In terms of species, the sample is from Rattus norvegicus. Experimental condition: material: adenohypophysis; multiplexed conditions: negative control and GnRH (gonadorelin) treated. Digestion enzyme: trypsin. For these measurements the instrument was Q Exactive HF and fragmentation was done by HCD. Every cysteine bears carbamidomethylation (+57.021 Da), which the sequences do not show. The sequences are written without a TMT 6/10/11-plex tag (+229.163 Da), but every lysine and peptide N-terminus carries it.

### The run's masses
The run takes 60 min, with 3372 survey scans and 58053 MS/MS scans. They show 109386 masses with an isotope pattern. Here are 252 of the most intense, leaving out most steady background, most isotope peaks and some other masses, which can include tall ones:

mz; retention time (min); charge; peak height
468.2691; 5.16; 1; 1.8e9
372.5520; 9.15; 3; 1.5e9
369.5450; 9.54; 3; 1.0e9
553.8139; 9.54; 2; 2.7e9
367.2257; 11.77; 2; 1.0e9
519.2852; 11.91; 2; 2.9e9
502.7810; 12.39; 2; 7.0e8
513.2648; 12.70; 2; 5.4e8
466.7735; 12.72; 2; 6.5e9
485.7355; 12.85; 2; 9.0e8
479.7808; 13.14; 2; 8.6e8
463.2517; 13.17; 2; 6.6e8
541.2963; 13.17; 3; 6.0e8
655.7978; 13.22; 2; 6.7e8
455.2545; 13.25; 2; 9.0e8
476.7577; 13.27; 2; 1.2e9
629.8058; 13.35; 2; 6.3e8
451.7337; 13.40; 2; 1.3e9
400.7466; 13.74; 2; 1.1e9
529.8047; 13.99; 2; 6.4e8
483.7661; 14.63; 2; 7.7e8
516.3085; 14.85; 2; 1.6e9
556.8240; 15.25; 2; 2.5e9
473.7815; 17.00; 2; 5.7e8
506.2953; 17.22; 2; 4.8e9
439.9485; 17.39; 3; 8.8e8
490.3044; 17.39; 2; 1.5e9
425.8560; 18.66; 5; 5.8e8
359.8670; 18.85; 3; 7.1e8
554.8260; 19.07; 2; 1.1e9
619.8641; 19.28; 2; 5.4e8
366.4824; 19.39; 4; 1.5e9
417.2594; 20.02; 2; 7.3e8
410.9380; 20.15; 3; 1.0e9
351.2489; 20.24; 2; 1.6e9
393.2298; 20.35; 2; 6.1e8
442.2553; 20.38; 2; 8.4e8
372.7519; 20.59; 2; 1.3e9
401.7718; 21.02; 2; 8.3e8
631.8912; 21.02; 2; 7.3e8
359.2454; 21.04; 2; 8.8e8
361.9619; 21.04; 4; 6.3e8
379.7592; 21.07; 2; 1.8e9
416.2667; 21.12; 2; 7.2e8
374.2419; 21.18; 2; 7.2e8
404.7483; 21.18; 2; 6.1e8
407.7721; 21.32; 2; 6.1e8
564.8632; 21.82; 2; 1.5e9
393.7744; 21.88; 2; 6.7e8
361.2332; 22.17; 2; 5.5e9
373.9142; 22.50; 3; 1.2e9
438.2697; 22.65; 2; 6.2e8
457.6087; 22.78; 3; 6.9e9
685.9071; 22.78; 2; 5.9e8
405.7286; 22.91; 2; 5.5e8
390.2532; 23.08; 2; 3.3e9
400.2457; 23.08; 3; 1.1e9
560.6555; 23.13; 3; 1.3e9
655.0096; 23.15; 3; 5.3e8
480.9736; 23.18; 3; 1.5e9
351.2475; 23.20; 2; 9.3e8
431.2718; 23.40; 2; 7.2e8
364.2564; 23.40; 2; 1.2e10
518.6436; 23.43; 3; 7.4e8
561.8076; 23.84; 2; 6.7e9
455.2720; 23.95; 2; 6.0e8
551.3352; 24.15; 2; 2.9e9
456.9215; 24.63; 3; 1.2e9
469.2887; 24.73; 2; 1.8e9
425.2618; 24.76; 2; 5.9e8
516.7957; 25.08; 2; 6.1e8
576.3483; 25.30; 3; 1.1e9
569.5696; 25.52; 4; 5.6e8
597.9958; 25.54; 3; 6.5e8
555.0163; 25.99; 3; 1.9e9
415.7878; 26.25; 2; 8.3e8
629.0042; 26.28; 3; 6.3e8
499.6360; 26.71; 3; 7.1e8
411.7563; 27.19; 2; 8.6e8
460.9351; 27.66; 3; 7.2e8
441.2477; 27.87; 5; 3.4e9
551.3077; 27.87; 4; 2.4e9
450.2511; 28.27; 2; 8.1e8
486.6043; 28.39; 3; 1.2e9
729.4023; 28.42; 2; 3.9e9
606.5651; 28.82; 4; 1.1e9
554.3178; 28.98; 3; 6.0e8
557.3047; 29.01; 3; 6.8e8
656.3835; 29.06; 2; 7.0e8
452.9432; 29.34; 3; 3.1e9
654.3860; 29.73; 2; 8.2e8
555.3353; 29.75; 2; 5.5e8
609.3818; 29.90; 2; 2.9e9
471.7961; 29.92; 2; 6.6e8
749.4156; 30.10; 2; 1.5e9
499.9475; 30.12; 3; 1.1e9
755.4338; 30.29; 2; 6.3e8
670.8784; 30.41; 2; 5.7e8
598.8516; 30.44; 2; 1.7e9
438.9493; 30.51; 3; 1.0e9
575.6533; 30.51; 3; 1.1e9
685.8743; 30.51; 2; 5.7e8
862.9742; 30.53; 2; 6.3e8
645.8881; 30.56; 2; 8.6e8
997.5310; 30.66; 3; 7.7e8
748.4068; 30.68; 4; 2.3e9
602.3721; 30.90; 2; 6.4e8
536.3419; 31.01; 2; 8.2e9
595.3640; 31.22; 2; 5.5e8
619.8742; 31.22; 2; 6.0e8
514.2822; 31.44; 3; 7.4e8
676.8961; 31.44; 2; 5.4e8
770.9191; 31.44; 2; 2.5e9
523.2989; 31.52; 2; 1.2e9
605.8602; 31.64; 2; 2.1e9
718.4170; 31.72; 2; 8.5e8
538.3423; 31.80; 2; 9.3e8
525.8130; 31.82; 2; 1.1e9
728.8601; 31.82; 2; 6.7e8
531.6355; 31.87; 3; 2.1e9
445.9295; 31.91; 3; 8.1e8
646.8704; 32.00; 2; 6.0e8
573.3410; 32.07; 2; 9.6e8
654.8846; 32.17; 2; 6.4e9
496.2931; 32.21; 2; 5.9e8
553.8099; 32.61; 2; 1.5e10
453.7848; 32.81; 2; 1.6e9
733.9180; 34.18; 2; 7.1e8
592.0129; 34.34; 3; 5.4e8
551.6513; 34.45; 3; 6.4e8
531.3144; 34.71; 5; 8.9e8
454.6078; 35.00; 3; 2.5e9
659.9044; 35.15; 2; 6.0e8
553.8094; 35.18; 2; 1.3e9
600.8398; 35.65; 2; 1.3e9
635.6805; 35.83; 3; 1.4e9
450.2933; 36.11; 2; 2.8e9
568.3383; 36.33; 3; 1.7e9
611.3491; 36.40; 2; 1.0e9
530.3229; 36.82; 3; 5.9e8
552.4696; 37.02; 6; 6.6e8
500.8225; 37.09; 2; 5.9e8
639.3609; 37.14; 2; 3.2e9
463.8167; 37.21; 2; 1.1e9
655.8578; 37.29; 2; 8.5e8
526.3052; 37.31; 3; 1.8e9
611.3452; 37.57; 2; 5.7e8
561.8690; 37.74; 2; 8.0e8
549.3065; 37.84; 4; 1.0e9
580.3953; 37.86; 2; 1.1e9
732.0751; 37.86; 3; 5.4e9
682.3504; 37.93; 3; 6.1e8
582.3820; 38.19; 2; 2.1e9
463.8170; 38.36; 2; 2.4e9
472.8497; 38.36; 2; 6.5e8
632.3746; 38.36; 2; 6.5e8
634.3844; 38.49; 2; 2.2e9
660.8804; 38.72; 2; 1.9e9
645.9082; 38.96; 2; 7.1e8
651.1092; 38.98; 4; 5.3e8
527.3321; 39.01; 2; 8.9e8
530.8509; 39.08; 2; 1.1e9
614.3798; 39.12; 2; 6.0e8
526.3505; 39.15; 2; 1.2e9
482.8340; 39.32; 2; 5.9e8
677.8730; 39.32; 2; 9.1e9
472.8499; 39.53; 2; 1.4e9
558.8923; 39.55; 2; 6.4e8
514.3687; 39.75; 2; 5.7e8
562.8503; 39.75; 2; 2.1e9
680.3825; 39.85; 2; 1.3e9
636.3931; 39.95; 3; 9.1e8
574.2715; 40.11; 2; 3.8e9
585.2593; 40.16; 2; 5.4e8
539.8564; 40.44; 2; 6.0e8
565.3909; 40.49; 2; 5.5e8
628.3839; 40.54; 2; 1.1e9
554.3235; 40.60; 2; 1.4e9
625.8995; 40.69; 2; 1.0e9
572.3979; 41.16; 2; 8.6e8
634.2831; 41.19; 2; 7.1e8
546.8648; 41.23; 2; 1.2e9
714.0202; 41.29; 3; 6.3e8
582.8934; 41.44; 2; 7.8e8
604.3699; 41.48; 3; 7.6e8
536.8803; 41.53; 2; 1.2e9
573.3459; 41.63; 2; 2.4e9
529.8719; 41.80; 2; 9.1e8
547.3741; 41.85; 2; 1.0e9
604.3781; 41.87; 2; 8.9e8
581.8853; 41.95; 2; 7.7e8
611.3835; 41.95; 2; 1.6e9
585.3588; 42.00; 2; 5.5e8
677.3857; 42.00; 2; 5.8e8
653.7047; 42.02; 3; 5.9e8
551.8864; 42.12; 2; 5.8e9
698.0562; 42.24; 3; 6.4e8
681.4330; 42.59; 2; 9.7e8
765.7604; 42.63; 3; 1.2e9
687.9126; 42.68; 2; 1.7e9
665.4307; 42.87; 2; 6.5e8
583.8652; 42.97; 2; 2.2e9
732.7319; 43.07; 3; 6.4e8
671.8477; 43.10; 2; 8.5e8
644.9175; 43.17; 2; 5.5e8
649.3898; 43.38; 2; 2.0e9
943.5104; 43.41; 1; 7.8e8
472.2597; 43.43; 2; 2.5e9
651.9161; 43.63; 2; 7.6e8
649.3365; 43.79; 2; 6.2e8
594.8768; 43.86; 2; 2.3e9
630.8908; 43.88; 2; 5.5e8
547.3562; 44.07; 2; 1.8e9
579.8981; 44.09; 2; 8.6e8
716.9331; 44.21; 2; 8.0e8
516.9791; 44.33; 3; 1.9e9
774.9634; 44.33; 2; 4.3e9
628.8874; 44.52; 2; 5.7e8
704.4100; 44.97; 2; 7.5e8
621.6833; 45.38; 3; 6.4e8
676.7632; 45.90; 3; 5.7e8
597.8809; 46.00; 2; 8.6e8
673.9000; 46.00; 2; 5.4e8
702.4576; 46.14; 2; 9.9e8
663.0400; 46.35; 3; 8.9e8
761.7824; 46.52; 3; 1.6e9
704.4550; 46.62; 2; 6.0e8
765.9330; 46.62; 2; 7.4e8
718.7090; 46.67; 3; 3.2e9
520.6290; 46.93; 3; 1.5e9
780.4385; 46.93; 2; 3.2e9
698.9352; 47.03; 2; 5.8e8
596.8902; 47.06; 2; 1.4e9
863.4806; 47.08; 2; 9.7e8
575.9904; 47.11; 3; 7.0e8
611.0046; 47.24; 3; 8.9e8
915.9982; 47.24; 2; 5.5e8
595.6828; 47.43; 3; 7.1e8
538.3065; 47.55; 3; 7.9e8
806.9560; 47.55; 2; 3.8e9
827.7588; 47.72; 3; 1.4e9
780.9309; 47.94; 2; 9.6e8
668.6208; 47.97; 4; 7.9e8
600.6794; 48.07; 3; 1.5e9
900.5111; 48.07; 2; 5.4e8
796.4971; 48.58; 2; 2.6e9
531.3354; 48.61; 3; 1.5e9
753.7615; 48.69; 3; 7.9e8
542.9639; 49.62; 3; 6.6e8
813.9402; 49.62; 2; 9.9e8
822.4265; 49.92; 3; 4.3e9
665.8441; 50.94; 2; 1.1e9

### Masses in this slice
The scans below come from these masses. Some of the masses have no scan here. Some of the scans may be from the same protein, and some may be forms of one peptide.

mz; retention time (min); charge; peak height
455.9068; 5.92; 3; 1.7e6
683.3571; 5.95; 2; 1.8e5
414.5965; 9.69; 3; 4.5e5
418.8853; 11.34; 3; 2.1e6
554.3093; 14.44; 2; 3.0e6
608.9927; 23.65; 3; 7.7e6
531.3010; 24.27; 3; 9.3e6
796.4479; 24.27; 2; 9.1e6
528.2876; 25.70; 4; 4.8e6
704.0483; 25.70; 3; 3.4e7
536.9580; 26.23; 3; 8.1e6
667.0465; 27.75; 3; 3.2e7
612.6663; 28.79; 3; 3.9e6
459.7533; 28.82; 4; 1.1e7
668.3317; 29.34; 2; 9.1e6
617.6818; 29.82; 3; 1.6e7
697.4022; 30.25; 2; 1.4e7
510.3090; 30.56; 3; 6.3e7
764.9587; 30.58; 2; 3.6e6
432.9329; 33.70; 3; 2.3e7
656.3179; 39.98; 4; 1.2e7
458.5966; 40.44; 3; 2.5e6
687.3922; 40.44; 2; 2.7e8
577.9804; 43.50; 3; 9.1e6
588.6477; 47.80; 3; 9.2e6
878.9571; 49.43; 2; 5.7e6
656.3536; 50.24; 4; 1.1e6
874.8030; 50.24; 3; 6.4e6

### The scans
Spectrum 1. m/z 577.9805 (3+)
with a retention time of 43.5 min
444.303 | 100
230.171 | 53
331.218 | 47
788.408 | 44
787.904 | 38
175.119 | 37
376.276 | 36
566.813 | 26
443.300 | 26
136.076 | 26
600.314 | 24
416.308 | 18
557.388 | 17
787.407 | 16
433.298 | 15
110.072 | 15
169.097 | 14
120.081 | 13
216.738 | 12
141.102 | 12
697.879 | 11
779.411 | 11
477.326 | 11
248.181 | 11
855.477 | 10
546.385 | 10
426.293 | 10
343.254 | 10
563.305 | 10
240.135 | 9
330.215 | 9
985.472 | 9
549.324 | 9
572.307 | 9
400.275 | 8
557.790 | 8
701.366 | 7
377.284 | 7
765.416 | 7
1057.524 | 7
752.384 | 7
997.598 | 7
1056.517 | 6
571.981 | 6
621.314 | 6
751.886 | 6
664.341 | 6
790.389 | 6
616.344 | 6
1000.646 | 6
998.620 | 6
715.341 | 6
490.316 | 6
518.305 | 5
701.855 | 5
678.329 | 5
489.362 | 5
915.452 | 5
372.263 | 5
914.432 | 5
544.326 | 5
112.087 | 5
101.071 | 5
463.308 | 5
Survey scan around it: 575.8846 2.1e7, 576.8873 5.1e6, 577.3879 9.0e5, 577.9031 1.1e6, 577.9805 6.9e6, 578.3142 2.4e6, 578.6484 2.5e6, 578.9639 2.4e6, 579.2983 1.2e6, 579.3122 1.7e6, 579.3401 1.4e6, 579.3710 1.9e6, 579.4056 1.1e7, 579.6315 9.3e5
Top candidate: no reliable match

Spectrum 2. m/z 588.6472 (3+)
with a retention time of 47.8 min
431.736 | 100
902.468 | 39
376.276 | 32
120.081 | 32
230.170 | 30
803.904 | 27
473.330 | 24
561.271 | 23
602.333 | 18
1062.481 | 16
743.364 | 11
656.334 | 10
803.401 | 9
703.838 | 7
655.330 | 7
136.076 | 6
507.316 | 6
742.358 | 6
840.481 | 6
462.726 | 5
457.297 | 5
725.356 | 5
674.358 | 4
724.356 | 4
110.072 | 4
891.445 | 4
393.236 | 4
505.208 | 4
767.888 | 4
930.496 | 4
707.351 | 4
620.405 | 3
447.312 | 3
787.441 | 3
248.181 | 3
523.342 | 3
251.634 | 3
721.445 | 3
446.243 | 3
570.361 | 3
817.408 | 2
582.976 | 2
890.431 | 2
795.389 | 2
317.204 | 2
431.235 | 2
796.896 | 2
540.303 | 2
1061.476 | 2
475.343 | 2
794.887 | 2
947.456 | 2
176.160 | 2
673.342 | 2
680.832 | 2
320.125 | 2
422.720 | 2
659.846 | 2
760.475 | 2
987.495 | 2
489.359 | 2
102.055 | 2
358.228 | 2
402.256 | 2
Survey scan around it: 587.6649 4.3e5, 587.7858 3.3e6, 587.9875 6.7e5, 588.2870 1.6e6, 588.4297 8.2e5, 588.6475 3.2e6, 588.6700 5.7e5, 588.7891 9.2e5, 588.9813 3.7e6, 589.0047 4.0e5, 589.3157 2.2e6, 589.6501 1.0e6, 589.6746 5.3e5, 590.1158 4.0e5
Top candidate: SEDILDYGPFK and a sodium ion in place of a proton (+21.982 Da), position not fixed by the fragments (probable, 90%)
Source protein: Dolichyl-diphosphooligosaccharide--protein glycosyltransferase subunit 1 (Rpn1, P07153)
Explained peaks: 376.276 (y1); 120.081 (immonium F); 230.170 (intact tag); 561.271 (b3); 602.333 (y8(2+)); 656.334 (b4-H2O); 136.076 (immonium Y); 840.481 (y5); 674.358 (b4); 724.356 (y10(2+)); 620.405 (y3); 787.441 (b5); 523.342 (y2); 446.243 (b2); 582.976 (precursor-NH3(3+)); 317.204 (b1); 659.846 (y9(2+)); 102.055 (immonium E)

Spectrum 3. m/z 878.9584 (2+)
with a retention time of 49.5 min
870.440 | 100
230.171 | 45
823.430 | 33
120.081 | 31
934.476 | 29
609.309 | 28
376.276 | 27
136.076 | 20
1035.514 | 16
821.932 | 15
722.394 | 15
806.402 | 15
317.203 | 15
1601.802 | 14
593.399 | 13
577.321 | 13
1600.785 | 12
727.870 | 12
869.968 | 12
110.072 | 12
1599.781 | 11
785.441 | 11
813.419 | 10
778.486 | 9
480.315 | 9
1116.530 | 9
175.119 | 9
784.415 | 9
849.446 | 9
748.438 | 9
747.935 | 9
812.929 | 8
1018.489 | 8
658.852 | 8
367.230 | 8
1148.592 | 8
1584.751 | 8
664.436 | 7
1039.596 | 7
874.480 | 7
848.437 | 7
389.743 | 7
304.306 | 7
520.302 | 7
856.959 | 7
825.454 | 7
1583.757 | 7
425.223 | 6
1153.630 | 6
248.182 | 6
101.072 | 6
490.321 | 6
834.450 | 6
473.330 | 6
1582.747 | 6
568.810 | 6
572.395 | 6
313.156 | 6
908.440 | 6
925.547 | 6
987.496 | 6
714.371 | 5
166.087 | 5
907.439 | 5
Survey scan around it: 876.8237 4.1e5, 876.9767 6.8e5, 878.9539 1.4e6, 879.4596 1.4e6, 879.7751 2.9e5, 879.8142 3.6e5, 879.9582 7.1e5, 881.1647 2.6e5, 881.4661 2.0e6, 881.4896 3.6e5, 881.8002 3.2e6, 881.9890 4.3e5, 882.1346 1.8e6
Top candidate: HILANFNNYQFF (confident, 99%)
Source protein: Translationally-controlled tumor protein (Tpt1, P63029)
Explained peaks: 870.440 (precursor-NH3(2+)); 230.171 (intact tag); 120.081 (immonium F); 136.076 (immonium Y); 593.399 (b3); 577.321 (b8(2+)); 110.072 (immonium H); 778.486 (b5); 480.315 (b2); 658.852 (b9(2+)); 367.230 (b1); 664.436 (b4); 1039.596 (b7); 520.302 (b7(2+)); 1153.630 (b8); 101.072 (immonium Q); 568.810 (b8-NH3(2+)); 313.156 (y2); 925.547 (b6); 714.371 (b10-NH3(2+)); 166.087 (y1)

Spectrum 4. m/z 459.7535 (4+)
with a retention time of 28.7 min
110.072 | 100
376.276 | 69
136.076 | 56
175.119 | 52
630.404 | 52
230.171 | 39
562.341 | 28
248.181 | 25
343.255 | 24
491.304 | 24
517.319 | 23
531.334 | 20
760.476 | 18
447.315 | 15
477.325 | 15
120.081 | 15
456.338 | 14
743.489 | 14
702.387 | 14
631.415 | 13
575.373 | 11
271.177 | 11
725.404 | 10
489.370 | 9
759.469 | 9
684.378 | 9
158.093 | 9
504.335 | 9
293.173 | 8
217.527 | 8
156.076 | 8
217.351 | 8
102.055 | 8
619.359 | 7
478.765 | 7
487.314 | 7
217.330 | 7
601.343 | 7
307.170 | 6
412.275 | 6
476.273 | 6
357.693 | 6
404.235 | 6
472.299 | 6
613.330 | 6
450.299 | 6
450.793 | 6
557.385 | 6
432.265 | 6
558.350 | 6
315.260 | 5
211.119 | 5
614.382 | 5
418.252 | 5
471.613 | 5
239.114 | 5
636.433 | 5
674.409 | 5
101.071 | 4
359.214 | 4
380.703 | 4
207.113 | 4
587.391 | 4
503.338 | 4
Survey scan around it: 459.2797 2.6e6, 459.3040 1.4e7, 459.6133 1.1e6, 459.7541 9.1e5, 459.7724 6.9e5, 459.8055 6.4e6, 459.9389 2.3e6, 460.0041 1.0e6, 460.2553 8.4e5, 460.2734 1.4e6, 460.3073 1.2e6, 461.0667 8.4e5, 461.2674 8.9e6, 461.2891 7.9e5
Top candidate: M[Oxidation]VHFLTHYADK (confident, 99%)
Source protein: PAT complex subunit CCDC47 (Ccdc47, Q5U2X6)
Explained peaks: 110.072 (immonium H); 376.276 (y1); 136.076 (immonium Y); 230.171 (intact tag); 562.341 (y3); 491.304 (y2); 120.081 (immonium F); 725.404 (y4); 478.765 (b6-H2O(2+)); 307.170 (b3(2+)); 412.275 (b2-CH4SO); 476.273 (b2); 613.330 (b3); 380.703 (b4(2+))

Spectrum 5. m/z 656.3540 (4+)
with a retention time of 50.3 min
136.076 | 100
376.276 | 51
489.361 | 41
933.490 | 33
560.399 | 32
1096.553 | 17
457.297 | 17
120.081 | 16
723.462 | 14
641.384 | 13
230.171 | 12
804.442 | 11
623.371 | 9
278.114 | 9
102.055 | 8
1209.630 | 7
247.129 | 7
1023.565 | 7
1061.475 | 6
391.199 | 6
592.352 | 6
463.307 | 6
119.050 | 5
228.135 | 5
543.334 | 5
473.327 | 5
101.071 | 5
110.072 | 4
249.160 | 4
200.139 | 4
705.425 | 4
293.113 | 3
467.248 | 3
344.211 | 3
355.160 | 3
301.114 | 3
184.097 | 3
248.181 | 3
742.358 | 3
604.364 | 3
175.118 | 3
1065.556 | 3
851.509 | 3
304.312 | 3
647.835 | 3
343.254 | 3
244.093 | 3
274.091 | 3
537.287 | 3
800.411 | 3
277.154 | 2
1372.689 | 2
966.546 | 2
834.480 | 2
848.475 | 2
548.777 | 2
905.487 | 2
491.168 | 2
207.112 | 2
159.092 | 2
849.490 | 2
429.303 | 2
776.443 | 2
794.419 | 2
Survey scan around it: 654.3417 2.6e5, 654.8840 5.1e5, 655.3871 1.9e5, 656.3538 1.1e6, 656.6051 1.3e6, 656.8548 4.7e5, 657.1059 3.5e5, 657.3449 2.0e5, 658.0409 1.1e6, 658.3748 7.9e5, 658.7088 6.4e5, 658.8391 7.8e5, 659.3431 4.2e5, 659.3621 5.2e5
Top candidate: NLPSYEYLYNLGDQYALK (confident, 99%)
Source protein: Dolichyl-diphosphooligosaccharide--protein glycosyltransferase subunit 1 (Rpn1, P07153)
Explained peaks: 136.076 (immonium Y); 376.276 (y1); 489.361 (y2); 933.490 (b6); 560.399 (y3); 1096.553 (b7); 457.297 (b2); 723.462 (y4); 641.384 (b4); 230.171 (intact tag); 804.442 (b5); 623.371 (b4-H2O); 278.114 (internal-YN); 102.055 (immonium E); 1209.630 (b8); 1023.565 (y7); 391.199 (internal-LYN); 228.135 (internal-NL); 101.071 (immonium Q); 249.160 (internal-YL-CO); 200.139 (internal-NL-CO); 293.113 (internal-YE); 344.211 (b1); 301.114 (internal-GDQ); 851.509 (y5); 244.093 (internal-DQ); 277.154 (internal-YL); 1372.689 (b9); 966.546 (y6); 834.480 (y5-NH3); 905.487 (a6); 429.303 (a2)

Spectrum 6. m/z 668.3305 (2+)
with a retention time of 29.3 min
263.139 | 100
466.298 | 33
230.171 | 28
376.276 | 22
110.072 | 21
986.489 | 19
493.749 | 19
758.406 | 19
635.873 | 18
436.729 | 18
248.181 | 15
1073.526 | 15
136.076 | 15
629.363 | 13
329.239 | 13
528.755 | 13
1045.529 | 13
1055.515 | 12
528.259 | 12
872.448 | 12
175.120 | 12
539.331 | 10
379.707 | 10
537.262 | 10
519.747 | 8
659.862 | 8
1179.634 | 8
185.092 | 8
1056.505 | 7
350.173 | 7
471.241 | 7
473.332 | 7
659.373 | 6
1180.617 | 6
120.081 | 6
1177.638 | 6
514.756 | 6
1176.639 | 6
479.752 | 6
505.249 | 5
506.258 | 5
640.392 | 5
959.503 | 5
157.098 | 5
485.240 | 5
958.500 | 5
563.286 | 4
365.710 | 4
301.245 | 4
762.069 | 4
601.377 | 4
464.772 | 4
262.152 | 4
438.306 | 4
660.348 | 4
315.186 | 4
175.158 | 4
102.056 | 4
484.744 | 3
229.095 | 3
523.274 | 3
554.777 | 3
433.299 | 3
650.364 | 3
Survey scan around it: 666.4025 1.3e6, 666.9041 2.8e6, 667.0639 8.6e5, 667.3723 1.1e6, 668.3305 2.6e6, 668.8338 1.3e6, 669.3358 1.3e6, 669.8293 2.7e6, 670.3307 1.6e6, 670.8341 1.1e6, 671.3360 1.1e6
Top candidate: VHYENNSPF (confident, 99%)
Source protein: Dolichyl-diphosphooligosaccharide--protein glycosyltransferase subunit 1 (Rpn1, P07153)
Explained peaks: 263.139 (y2); 466.298 (b2); 230.171 (intact tag); 110.072 (immonium H); 986.489 (b6); 493.749 (b6(2+)); 758.406 (b4); 436.729 (b5(2+)); 1073.526 (b7); 136.076 (immonium Y); 629.363 (b3); 329.239 (b1); 528.755 (b7-NH3(2+)); 1045.529 (a7); 1055.515 (b7-H2O); 528.259 (b7-H2O(2+)); 872.448 (b5); 379.707 (b4(2+)); 537.262 (b7(2+)); 185.092 (internal-SP); 1056.505 (b7-NH3); 350.173 (y3); 120.081 (immonium F); 959.503 (a6 iso1); 157.098 (internal-SP-CO); 485.240 (b6-NH3(2+)); 958.500 (a6); 301.245 (a1); 438.306 (a2); 102.056 (immonium E); 484.744 (b6-H2O(2+)); 229.095 (internal-NN)

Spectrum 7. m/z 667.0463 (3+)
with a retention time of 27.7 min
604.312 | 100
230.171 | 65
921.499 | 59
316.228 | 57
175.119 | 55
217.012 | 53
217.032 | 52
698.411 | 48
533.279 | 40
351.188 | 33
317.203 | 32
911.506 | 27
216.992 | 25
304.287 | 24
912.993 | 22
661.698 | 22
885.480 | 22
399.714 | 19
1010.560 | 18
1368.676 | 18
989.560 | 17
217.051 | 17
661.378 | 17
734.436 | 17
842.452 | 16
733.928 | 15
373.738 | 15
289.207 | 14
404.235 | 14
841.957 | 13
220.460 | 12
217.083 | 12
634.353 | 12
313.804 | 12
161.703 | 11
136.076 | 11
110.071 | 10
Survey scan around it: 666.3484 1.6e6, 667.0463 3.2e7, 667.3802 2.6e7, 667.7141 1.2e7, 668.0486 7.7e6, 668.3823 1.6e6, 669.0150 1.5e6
Top candidate: SSEAPPLVNEDVKR (confident, 99%)
Source protein: Dolichyl-diphosphooligosaccharide--protein glycosyltransferase subunit 1 (Rpn1, P07153)
Explained peaks: 604.312 (b4); 230.171 (intact tag); 316.228 (y3(2+)); 175.119 (y1); 698.411 (y10(2+)); 533.279 (b3); 317.203 (b1); 911.506 (b7); 912.993 (b13(2+)); 1010.560 (b8); 1368.676 (b11); 989.560 (y6); 661.378 (precursor-NH3(3+)); 734.436 (y11(2+) iso1); 842.452 (y13(2+) iso1); 733.928 (y11(2+)); 373.738 (y4(2+)); 289.207 (a1); 404.235 (b2); 841.957 (y13(2+)); 217.083 (internal-SE)

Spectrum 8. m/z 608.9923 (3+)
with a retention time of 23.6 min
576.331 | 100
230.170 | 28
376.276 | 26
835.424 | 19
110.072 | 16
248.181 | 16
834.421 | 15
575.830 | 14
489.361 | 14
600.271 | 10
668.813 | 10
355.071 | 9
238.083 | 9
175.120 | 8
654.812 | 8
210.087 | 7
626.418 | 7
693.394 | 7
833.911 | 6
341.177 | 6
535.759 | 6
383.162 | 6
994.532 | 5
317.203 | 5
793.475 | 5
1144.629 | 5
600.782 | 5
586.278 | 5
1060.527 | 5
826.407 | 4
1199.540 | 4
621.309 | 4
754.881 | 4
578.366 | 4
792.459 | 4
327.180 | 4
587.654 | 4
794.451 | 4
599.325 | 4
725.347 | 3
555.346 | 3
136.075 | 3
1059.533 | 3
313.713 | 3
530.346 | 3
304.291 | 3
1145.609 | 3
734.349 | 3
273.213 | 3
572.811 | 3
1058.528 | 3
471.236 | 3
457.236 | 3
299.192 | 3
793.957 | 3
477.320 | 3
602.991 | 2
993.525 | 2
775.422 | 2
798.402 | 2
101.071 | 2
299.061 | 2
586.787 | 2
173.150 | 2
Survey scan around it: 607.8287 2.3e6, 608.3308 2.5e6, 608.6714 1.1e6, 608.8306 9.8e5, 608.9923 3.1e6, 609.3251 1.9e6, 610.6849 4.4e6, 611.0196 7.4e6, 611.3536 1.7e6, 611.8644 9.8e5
Top candidate: unknown

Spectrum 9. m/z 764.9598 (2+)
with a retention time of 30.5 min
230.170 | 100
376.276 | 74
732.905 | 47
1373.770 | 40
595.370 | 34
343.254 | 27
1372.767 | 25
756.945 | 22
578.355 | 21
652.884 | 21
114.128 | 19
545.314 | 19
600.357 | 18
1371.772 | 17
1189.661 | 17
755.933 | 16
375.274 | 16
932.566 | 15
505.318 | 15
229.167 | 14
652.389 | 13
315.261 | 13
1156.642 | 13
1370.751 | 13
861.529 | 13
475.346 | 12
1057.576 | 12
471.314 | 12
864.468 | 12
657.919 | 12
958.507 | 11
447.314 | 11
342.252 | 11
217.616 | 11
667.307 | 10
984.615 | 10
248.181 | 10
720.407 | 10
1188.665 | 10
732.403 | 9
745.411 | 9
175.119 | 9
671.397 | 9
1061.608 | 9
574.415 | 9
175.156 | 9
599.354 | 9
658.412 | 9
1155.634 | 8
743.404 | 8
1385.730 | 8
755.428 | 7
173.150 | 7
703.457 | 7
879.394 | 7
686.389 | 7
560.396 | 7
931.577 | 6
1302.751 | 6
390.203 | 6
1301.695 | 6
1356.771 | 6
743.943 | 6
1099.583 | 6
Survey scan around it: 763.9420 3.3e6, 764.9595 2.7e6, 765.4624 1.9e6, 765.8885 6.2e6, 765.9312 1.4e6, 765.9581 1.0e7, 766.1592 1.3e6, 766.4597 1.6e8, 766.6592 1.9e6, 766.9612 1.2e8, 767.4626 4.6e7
Top candidate: TVDLSSHLAK (probable, 90%)
Source protein: Dolichyl-diphosphooligosaccharide--protein glycosyltransferase subunit 1 (Rpn1, P07153)
Explained peaks: 230.170 (intact tag); 376.276 (y1); 545.314 (b3); 447.314 (y2); 984.615 (y7); 560.396 (y3)

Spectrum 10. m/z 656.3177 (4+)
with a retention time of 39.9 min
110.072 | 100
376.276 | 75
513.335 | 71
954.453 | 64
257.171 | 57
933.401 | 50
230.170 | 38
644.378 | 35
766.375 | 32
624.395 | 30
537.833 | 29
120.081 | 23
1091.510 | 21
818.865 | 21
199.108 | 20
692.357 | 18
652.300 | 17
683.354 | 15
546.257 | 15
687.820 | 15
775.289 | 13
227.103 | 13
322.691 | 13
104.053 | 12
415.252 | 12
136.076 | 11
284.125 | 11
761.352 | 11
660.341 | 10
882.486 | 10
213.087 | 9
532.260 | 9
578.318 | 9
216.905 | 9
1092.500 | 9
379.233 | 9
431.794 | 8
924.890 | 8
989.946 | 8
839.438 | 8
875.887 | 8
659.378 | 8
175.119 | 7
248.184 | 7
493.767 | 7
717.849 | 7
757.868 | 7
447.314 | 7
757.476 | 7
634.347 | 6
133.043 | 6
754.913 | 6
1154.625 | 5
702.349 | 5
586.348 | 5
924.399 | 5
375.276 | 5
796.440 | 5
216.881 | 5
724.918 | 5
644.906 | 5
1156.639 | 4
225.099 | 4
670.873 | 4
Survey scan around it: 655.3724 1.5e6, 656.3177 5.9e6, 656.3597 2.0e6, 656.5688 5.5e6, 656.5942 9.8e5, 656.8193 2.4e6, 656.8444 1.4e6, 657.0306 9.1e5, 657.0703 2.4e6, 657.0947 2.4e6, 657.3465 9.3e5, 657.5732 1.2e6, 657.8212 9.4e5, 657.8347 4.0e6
Top candidate: GQYNFDHPDAFDNDLMHK (confident, 99%)
Source protein: Uridine-cytidine kinase (Uck1, F7EXY3)
Explained peaks: 110.072 (immonium H); 376.276 (y1); 513.335 (y2); 954.453 (b6); 257.171 (y2(2+)); 933.401 (b14(2+)); 230.170 (intact tag); 644.378 (y3); 766.375 (y11(2+)); 120.081 (immonium F); 1091.510 (b7); 818.865 (b12(2+)); 692.357 (b4); 652.300 (b9(2+)); 546.257 (b7(2+)); 687.820 (b10(2+)); 322.691 (y3(2+)); 104.053 (immonium M); 415.252 (b2); 136.076 (immonium Y); 284.125 (internal-PDA); 761.352 (b11(2+)); 660.341 (y9(2+)); 213.087 (internal-PD); 578.318 (b3); 379.233 (y4(2+)); 924.890 (b14-NH3(2+)); 989.946 (b15(2+)); 875.887 (b13(2+)); 493.767 (y6(2+)); 717.849 (y10(2+)); 757.868 (y11-NH3(2+)); 924.399 (b14-H2O(2+))

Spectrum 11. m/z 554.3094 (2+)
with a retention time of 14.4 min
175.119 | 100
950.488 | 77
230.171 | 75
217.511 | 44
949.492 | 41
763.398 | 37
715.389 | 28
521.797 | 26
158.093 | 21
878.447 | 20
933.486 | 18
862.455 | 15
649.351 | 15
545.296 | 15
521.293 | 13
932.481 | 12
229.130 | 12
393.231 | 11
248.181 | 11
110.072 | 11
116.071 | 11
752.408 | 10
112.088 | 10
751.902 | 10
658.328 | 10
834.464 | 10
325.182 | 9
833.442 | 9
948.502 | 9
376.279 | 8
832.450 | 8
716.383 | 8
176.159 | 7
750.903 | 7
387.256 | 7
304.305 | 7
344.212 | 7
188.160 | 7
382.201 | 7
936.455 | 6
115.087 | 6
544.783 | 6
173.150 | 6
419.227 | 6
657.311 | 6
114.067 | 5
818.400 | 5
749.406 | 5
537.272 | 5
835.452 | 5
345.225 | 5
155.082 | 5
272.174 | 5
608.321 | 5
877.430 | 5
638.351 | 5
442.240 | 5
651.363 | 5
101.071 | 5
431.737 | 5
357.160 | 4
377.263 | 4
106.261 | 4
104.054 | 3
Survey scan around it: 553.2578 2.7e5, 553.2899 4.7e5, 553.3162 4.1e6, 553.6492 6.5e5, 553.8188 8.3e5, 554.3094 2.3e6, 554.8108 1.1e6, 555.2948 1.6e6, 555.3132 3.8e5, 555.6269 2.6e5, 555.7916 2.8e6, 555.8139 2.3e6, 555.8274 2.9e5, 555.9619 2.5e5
Top candidate: YGAQNVAR (confident, 98%)
Source protein: Telomeric repeat-binding factor 2-interacting protein 1 (Terf2ip, Q5EAN7)
Explained peaks: 175.119 (y1); 230.171 (intact tag); 763.398 (b5); 715.389 (y7); 158.093 (y1-NH3); 933.486 (b7); 862.455 (b6); 649.351 (b4); 545.296 (precursor-H2O(2+)); 521.293 (b3); 229.130 (y2-NH3); 393.231 (b1); 112.088 (immonium R-NH3); 834.464 (a6); 345.225 (y3); 442.240 (y4-NH3); 101.071 (immonium Q)

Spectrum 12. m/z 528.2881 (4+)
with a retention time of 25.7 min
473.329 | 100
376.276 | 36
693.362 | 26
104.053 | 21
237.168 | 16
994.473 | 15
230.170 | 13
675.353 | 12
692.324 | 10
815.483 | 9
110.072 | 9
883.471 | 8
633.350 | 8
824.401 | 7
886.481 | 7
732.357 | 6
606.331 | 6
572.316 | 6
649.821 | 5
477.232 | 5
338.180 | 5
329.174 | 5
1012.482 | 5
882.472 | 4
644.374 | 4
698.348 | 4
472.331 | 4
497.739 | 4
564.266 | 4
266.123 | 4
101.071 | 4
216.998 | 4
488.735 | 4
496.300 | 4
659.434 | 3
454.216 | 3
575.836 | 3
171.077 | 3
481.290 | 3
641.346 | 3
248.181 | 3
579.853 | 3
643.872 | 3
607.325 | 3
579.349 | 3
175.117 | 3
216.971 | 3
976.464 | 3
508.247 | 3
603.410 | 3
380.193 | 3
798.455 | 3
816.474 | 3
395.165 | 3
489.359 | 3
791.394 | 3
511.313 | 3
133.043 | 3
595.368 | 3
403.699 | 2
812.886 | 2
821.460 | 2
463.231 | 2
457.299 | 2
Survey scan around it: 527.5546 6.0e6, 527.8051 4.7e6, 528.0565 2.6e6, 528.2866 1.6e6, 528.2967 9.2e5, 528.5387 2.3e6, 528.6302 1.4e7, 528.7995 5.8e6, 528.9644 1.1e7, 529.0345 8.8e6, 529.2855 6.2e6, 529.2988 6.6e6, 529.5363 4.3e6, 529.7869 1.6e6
Top candidate: VAGDCLDEKQCK (probable, 90%)
Source protein: Leucine-rich repeat-containing protein 59 (Lrrc59, Q5RJR8)
Explained peaks: 376.276 (y1); 230.170 (intact tag); 633.350 (y6(2+)); 732.357 (b5); 572.316 (b4); 101.071 (immonium Q); 575.836 (y5(2+)); 511.313 (y4(2+)); 133.043 (immonium C(cam)); 457.299 (b3)
Apparently also in the isolation window: SCSQVLEHQPDNIK (4+, m/z 529.03): 477.232 (b2); 489.359 (y2); 564.266 (b3); 692.324 (b4); 791.394 (b5); 815.483 (y5)

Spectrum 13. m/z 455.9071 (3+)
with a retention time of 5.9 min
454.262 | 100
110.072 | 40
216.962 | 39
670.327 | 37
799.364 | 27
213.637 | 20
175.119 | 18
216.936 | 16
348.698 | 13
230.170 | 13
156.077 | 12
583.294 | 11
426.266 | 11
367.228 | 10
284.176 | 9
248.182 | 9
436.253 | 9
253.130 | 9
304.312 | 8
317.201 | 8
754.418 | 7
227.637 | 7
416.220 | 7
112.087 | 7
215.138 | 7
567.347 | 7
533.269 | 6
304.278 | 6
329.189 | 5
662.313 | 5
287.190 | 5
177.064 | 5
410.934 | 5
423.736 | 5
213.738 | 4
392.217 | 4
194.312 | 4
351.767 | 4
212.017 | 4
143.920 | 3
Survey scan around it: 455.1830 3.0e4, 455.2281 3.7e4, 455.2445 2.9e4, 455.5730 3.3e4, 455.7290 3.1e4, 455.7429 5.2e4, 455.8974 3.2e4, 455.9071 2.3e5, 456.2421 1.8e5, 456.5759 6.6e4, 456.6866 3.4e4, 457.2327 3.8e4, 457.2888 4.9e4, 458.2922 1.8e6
Top candidate: SHLESSSRPH (confident, 99%)
Source protein: Uridine-cytidine kinase (Uck1, F7EXY3)
Explained peaks: 454.262 (b2); 110.072 (immonium H); 670.327 (y6); 799.364 (y7); 348.698 (b4(2+)); 230.170 (intact tag); 156.077 (y1); 583.294 (y5); 426.266 (a2); 284.176 (b3(2+)); 436.253 (b2-H2O); 253.130 (y2); 317.201 (b1); 227.637 (b2(2+)); 112.087 (immonium R-NH3); 567.347 (b3); 392.217 (b5(2+))

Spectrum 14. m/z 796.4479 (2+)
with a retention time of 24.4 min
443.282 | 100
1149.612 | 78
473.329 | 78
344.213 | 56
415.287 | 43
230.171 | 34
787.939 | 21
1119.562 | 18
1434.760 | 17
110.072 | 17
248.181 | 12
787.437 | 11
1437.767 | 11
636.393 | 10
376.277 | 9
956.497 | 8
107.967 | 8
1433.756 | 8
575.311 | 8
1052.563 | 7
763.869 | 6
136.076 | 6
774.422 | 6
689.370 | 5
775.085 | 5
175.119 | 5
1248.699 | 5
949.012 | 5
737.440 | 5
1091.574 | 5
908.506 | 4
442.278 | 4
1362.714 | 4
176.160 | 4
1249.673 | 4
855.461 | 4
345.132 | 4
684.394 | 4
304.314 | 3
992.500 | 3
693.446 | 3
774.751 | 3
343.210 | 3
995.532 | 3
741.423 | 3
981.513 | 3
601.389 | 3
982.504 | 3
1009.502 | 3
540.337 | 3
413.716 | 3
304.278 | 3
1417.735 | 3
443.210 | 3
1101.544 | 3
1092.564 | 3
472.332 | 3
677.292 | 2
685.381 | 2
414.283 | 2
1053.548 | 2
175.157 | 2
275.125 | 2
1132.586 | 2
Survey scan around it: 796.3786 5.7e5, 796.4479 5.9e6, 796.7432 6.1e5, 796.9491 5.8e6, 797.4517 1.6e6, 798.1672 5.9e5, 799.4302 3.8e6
Top candidate: NVPGSGNTYPK (confident, 99%)
Source protein: PAT complex subunit CCDC47 (Ccdc47, Q5U2X6)
Explained peaks: 443.282 (b2); 1149.612 (y9); 473.329 (y2); 344.213 (b1); 415.287 (a2); 230.171 (intact tag); 787.939 (precursor-NH3(2+)); 1119.562 (b9); 787.437 (precursor-H2O(2+)); 636.393 (y3); 376.277 (y1); 956.497 (b8); 575.311 (y9(2+)); 1052.563 (y8); 136.076 (immonium Y); 1248.699 (y10); 737.440 (y4); 1091.574 (a9); 908.506 (y6); 855.461 (b7); 684.394 (b5); 995.532 (y7); 741.423 (b6); 540.337 (b3); 1101.544 (b9-H2O); 1132.586 (y9-NH3)

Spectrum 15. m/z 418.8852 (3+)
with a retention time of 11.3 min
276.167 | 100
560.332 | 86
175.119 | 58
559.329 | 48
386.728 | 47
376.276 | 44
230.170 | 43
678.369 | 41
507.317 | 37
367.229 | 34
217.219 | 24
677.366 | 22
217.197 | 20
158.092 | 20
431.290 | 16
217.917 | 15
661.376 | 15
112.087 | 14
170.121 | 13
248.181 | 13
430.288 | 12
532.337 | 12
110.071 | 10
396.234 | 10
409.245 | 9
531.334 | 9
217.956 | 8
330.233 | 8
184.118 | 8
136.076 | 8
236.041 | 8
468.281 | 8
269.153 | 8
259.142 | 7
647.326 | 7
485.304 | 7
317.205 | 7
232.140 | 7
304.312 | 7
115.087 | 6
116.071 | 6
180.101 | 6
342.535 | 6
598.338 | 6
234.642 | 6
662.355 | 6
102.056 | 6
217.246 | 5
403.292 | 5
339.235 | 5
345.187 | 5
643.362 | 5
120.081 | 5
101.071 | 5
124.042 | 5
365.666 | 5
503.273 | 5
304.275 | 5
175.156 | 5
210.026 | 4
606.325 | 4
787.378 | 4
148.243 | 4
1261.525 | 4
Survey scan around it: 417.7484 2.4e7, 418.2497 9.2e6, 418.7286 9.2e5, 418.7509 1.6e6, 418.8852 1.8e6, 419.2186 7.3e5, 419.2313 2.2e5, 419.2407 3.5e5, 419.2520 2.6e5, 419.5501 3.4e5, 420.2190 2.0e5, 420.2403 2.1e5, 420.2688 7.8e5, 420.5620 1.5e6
Top candidate: no confident match

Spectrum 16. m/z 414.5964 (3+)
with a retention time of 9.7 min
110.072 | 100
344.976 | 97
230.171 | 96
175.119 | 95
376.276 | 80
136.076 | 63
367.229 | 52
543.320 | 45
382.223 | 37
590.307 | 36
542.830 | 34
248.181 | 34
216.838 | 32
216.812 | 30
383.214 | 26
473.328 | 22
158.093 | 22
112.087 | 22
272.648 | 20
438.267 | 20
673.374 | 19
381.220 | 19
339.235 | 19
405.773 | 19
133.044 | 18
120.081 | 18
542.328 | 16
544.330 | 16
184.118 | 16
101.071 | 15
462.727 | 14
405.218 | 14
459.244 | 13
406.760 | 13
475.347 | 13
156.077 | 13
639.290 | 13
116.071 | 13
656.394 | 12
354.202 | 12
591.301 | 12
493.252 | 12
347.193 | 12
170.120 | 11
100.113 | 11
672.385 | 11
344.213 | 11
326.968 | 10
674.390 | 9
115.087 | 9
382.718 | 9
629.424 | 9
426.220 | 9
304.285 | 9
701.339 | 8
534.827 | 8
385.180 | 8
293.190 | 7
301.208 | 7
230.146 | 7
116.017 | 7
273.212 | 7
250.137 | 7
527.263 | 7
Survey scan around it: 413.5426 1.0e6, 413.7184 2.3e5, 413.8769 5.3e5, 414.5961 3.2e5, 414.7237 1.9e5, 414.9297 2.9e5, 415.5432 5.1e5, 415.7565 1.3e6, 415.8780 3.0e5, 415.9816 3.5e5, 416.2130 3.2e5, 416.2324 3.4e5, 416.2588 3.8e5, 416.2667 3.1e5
Top candidate: AQRPSPK (possible, 40%)
Source protein: Protein capicua homolog (Cic, A0A8I6APH0), if the peptide is right
Explained peaks: 230.171 (intact tag); 376.276 (y1); 473.328 (y2); 112.087 (immonium R-NH3); 101.071 (immonium Q); 293.190 (b3(2+)); 301.208 (b1); 273.212 (a1)

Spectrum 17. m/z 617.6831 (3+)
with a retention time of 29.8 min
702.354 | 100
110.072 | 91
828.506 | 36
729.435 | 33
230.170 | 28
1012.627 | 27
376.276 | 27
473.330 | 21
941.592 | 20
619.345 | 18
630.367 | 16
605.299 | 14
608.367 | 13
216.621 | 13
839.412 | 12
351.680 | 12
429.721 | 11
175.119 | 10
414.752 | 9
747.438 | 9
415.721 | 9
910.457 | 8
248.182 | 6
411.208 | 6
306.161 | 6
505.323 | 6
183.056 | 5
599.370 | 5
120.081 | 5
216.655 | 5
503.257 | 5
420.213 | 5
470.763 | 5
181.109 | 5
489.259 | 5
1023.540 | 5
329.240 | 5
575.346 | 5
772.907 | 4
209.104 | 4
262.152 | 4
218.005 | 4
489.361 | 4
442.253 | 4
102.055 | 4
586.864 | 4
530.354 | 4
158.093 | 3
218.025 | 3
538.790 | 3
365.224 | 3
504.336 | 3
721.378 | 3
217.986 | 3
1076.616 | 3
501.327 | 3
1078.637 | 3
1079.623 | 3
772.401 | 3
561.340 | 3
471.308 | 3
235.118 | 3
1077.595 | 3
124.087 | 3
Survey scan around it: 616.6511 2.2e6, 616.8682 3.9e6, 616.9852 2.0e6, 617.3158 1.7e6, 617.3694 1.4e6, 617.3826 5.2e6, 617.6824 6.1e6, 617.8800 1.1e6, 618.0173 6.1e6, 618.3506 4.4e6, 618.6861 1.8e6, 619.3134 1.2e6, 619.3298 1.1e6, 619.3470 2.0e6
Top candidate: VTAEVVLAHPGGGSTAR (confident, 99%)
Source protein: Dolichyl-diphosphooligosaccharide--protein glycosyltransferase subunit 1 (Rpn1, P07153)
Explained peaks: 702.354 (y8); 110.072 (immonium H); 828.506 (b6); 729.435 (b5); 230.170 (intact tag); 1012.627 (b8); 473.330 (a3); 941.592 (b7); 630.367 (b4); 605.299 (y7); 839.412 (y9); 351.680 (y8(2+)); 175.119 (y1); 910.457 (y10); 411.208 (y9-H2O(2+)); 420.213 (y9(2+)); 181.109 (internal-AH-CO); 1023.540 (y11); 329.240 (b1); 575.346 (b9(2+)); 209.104 (internal-AH); 102.055 (immonium E); 158.093 (y1-NH3); 501.327 (b3); 235.118 (internal-HP)

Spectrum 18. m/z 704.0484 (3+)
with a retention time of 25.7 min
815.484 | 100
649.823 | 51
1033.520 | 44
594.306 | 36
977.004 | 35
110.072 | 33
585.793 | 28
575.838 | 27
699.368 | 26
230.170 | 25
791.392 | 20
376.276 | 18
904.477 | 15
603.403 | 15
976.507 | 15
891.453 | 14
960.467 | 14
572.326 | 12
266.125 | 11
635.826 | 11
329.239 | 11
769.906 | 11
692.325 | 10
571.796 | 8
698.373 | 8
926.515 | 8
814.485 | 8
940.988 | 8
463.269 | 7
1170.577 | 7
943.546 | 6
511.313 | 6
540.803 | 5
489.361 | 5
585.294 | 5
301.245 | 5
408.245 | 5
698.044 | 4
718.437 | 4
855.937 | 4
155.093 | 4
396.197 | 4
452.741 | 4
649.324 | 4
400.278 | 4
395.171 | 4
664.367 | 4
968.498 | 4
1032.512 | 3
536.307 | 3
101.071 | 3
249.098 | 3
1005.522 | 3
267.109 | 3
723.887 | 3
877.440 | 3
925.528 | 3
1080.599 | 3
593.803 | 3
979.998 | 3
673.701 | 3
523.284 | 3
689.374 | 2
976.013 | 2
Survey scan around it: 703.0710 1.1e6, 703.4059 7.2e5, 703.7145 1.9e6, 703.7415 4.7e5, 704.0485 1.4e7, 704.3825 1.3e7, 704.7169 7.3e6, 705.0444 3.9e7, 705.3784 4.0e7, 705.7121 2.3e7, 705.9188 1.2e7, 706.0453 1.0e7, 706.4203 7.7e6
The same neutral mass as scan 12, at another charge and at about the same time. Shared peaks include scan 12's b4, y1, y4(2+) and y5(2+).
Top candidate: VAGDCLDEKQCK (confident, 99%)
Source protein: Leucine-rich repeat-containing protein 59 (Lrrc59, Q5RJR8)
Explained peaks: 575.838 (y5(2+)); 230.170 (intact tag); 376.276 (y1); 891.453 (y11(2+)); 960.467 (b7); 572.326 (b4); 329.239 (b1); 769.906 (y8(2+)); 698.373 (precursor-NH3(3+)); 511.313 (y4(2+)); 301.245 (a1); 698.044 (precursor-H2O(3+)); 855.937 (y10(2+)); 400.278 (b2); 664.367 (y3); 536.307 (y2); 101.071 (immonium Q); 723.887 (b9(2+))
Apparently also in the isolation window: SCSQVLEHQPDNIK (3+, m/z 705.04): 489.361 (y2); 603.403 (y3); 692.325 (b4); 791.392 (b5); 815.484 (y5); 904.477 (b6); 943.546 (y6); 1033.520 (b7); 1080.599 (y7); 1170.577 (b8)

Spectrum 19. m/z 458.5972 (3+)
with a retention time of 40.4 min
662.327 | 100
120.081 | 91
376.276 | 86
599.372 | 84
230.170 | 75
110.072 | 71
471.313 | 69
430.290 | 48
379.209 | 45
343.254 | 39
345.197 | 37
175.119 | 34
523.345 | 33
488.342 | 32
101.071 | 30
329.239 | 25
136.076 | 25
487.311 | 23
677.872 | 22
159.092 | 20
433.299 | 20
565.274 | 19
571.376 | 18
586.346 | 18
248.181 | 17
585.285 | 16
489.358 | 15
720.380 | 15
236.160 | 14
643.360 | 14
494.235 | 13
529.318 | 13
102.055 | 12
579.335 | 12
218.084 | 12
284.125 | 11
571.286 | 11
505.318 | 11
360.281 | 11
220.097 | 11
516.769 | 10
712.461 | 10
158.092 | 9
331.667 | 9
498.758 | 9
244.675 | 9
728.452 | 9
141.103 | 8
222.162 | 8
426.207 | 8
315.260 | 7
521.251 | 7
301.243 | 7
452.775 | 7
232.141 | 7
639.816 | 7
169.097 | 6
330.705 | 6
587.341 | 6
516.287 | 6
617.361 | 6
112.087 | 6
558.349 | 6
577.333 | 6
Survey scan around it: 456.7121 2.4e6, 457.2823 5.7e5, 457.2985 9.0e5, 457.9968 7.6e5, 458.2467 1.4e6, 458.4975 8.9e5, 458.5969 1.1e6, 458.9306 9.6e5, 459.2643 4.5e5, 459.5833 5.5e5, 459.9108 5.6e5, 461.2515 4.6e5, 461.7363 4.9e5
Top candidate: LQQLPADFGR (confident, 99%)
Source protein: Leucine-rich repeat-containing protein 59 (Lrrc59, Q5RJR8)
Explained peaks: 662.327 (y6); 120.081 (immonium F); 599.372 (b3); 230.170 (intact tag); 471.313 (b2); 379.209 (y3); 343.254 (b1); 175.119 (y1); 101.071 (immonium Q); 565.274 (y5); 571.376 (a3); 494.235 (y4); 284.125 (internal-PAD); 712.461 (b4); 158.092 (y1-NH3); 331.667 (y6(2+)); 315.260 (a1); 232.141 (y2); 112.087 (immonium R-NH3)

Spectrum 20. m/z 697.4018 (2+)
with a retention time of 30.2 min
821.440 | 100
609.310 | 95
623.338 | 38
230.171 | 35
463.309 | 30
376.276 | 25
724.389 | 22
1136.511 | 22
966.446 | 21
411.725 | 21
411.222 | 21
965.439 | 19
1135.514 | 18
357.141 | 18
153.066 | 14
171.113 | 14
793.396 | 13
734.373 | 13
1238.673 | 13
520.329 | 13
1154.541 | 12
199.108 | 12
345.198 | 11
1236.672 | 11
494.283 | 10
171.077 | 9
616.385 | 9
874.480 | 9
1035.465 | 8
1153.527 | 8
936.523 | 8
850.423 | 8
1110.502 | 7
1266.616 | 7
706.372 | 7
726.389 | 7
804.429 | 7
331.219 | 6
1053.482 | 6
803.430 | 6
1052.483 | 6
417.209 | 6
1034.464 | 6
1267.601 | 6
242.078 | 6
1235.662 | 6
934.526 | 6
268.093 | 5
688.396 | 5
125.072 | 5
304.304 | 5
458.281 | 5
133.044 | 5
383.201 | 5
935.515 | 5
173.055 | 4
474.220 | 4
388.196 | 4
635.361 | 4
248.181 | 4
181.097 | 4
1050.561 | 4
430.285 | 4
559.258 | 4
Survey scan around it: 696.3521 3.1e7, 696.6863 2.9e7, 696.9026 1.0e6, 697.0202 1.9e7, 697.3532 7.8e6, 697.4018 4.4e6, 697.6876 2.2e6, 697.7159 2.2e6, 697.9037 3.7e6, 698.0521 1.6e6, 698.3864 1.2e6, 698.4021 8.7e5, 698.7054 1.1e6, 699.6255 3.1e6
Top candidate: DISTLN[Deamidated]SGK (possible, 60%)
Source protein: Dolichyl-diphosphooligosaccharide--protein glycosyltransferase subunit 1 (Rpn1, P07153), if the peptide is right
Explained peaks: 230.171 (intact tag); 376.276 (y1); 520.329 (y3); 345.198 (b1); 874.480 (b6); 936.523 (y7); 688.396 (precursor-H2O(2+)); 458.281 (b2); 635.361 (y4); 430.285 (a2)

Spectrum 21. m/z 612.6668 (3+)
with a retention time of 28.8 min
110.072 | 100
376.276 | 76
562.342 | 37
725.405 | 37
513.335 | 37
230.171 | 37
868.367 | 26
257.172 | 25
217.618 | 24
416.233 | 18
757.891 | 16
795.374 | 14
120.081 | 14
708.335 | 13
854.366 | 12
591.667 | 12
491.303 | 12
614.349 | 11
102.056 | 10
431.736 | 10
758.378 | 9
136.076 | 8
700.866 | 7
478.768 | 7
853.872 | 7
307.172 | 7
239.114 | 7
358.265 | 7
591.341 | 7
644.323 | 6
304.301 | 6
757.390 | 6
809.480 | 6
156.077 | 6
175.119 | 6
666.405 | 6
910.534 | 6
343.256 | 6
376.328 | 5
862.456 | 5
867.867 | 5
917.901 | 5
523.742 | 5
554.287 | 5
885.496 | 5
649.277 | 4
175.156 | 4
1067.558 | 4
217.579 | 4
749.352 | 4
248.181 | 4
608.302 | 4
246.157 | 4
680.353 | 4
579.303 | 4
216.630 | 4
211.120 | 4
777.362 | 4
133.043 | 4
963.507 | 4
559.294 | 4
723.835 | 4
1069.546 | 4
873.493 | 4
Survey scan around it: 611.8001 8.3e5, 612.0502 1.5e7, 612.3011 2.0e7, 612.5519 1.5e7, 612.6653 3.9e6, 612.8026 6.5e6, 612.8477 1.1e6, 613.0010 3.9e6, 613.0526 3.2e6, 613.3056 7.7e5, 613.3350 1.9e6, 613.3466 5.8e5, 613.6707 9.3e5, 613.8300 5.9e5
Same neutral mass as scan 4, at another charge and at about the same time. Recurring here: that scan's b3(2+), y1, y2, y3 and y4.
Top candidate: M[Oxidation]VHFLTHYADK (confident, 99%)
Source protein: PAT complex subunit CCDC47 (Ccdc47, Q5U2X6)
Explained peaks: 110.072 (immonium H); 376.276 (y1); 562.342 (y3); 725.405 (y4); 230.171 (intact tag); 120.081 (immonium F); 491.303 (y2); 431.736 (y5(2+)); 136.076 (immonium Y); 478.768 (b6-H2O(2+)); 307.172 (b3(2+)); 239.114 (internal-TH); 358.265 (y1-H2O); 910.534 (b6-CH4SO); 862.456 (y5); 246.157 (y2(2+)); 211.120 (internal-TH-CO); 963.507 (y6); 873.493 (b5)

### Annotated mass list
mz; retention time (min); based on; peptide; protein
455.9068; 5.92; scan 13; SHLESSSRPH; Uck1
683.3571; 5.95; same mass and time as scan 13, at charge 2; SHLESSSRPH; Uck1
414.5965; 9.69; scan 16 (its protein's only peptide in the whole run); AQRPSPK (only a guess); Cic, if the peptide is right (rests on one peptide)
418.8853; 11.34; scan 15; unlabelled; -
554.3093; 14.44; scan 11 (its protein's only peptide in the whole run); YGAQNVAR; Terf2ip (rests on one peptide)
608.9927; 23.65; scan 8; unlabelled; -
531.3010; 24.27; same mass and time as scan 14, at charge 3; NVPGSGNTYPK; Ccdc47
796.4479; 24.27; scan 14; NVPGSGNTYPK; Ccdc47
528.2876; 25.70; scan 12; VAGDCLDEKQCK; Lrrc59
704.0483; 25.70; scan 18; VAGDCLDEKQCK; Lrrc59
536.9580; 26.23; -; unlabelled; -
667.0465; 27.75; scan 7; SSEAPPLVNEDVKR; Rpn1
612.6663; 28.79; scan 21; M[Oxidation]VHFLTHYADK; Ccdc47
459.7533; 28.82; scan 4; M[Oxidation]VHFLTHYADK; Ccdc47
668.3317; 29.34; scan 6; VHYENNSPF; Rpn1
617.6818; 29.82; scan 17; VTAEVVLAHPGGGSTAR; Rpn1
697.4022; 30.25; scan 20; DISTLN[Deamidated]SGK (uncertain); Rpn1, if the peptide is right
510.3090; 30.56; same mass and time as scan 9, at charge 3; TVDLSSHLAK; Rpn1
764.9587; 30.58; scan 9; TVDLSSHLAK; Rpn1
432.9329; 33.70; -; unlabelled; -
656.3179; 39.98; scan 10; GQYNFDHPDAFDNDLMHK; Uck1
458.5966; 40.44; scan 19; LQQLPADFGR; Lrrc59
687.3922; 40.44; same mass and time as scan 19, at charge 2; LQQLPADFGR; Lrrc59
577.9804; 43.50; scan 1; unlabelled; -
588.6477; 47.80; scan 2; SEDILDYGPFK, carrying a sodium ion in place of a proton (+21.982 Da) at an undetermined site; Rpn1
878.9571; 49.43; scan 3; HILANFNNYQFF; Tpt1
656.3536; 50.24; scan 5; NLPSYEYLYNLGDQYALK; Rpn1
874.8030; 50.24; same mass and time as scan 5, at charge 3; NLPSYEYLYNLGDQYALK; Rpn1

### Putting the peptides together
- Scans 2, 5, 6, 7, 9 and 17: 6 peptides of Dolichyl-diphosphooligosaccharide--protein glycosyltransferase subunit 1 (Rpn1, P07153). These scans cover residues 23-63, 192-202, 214-222 and 333-350 of its 605 residues. Scan 20 may belong here too.
- Scans 4, 14 and 21: 2 peptides of PAT complex subunit CCDC47 (Ccdc47, Q5U2X6). These scans cover residues 317-327 and 364-374 of its 483 residues.
- Scans 10 and 13: 2 peptides of Uridine-cytidine kinase (Uck1, F7EXY3). These scans cover residues 101-118 and 287-296 of its 296 residues.
- Scans 12, 18 and 19: 2 peptides of Leucine-rich repeat-containing protein 59 (Lrrc59, Q5RJR8). These scans cover residues 74-83 and 127-138 of its 307 residues.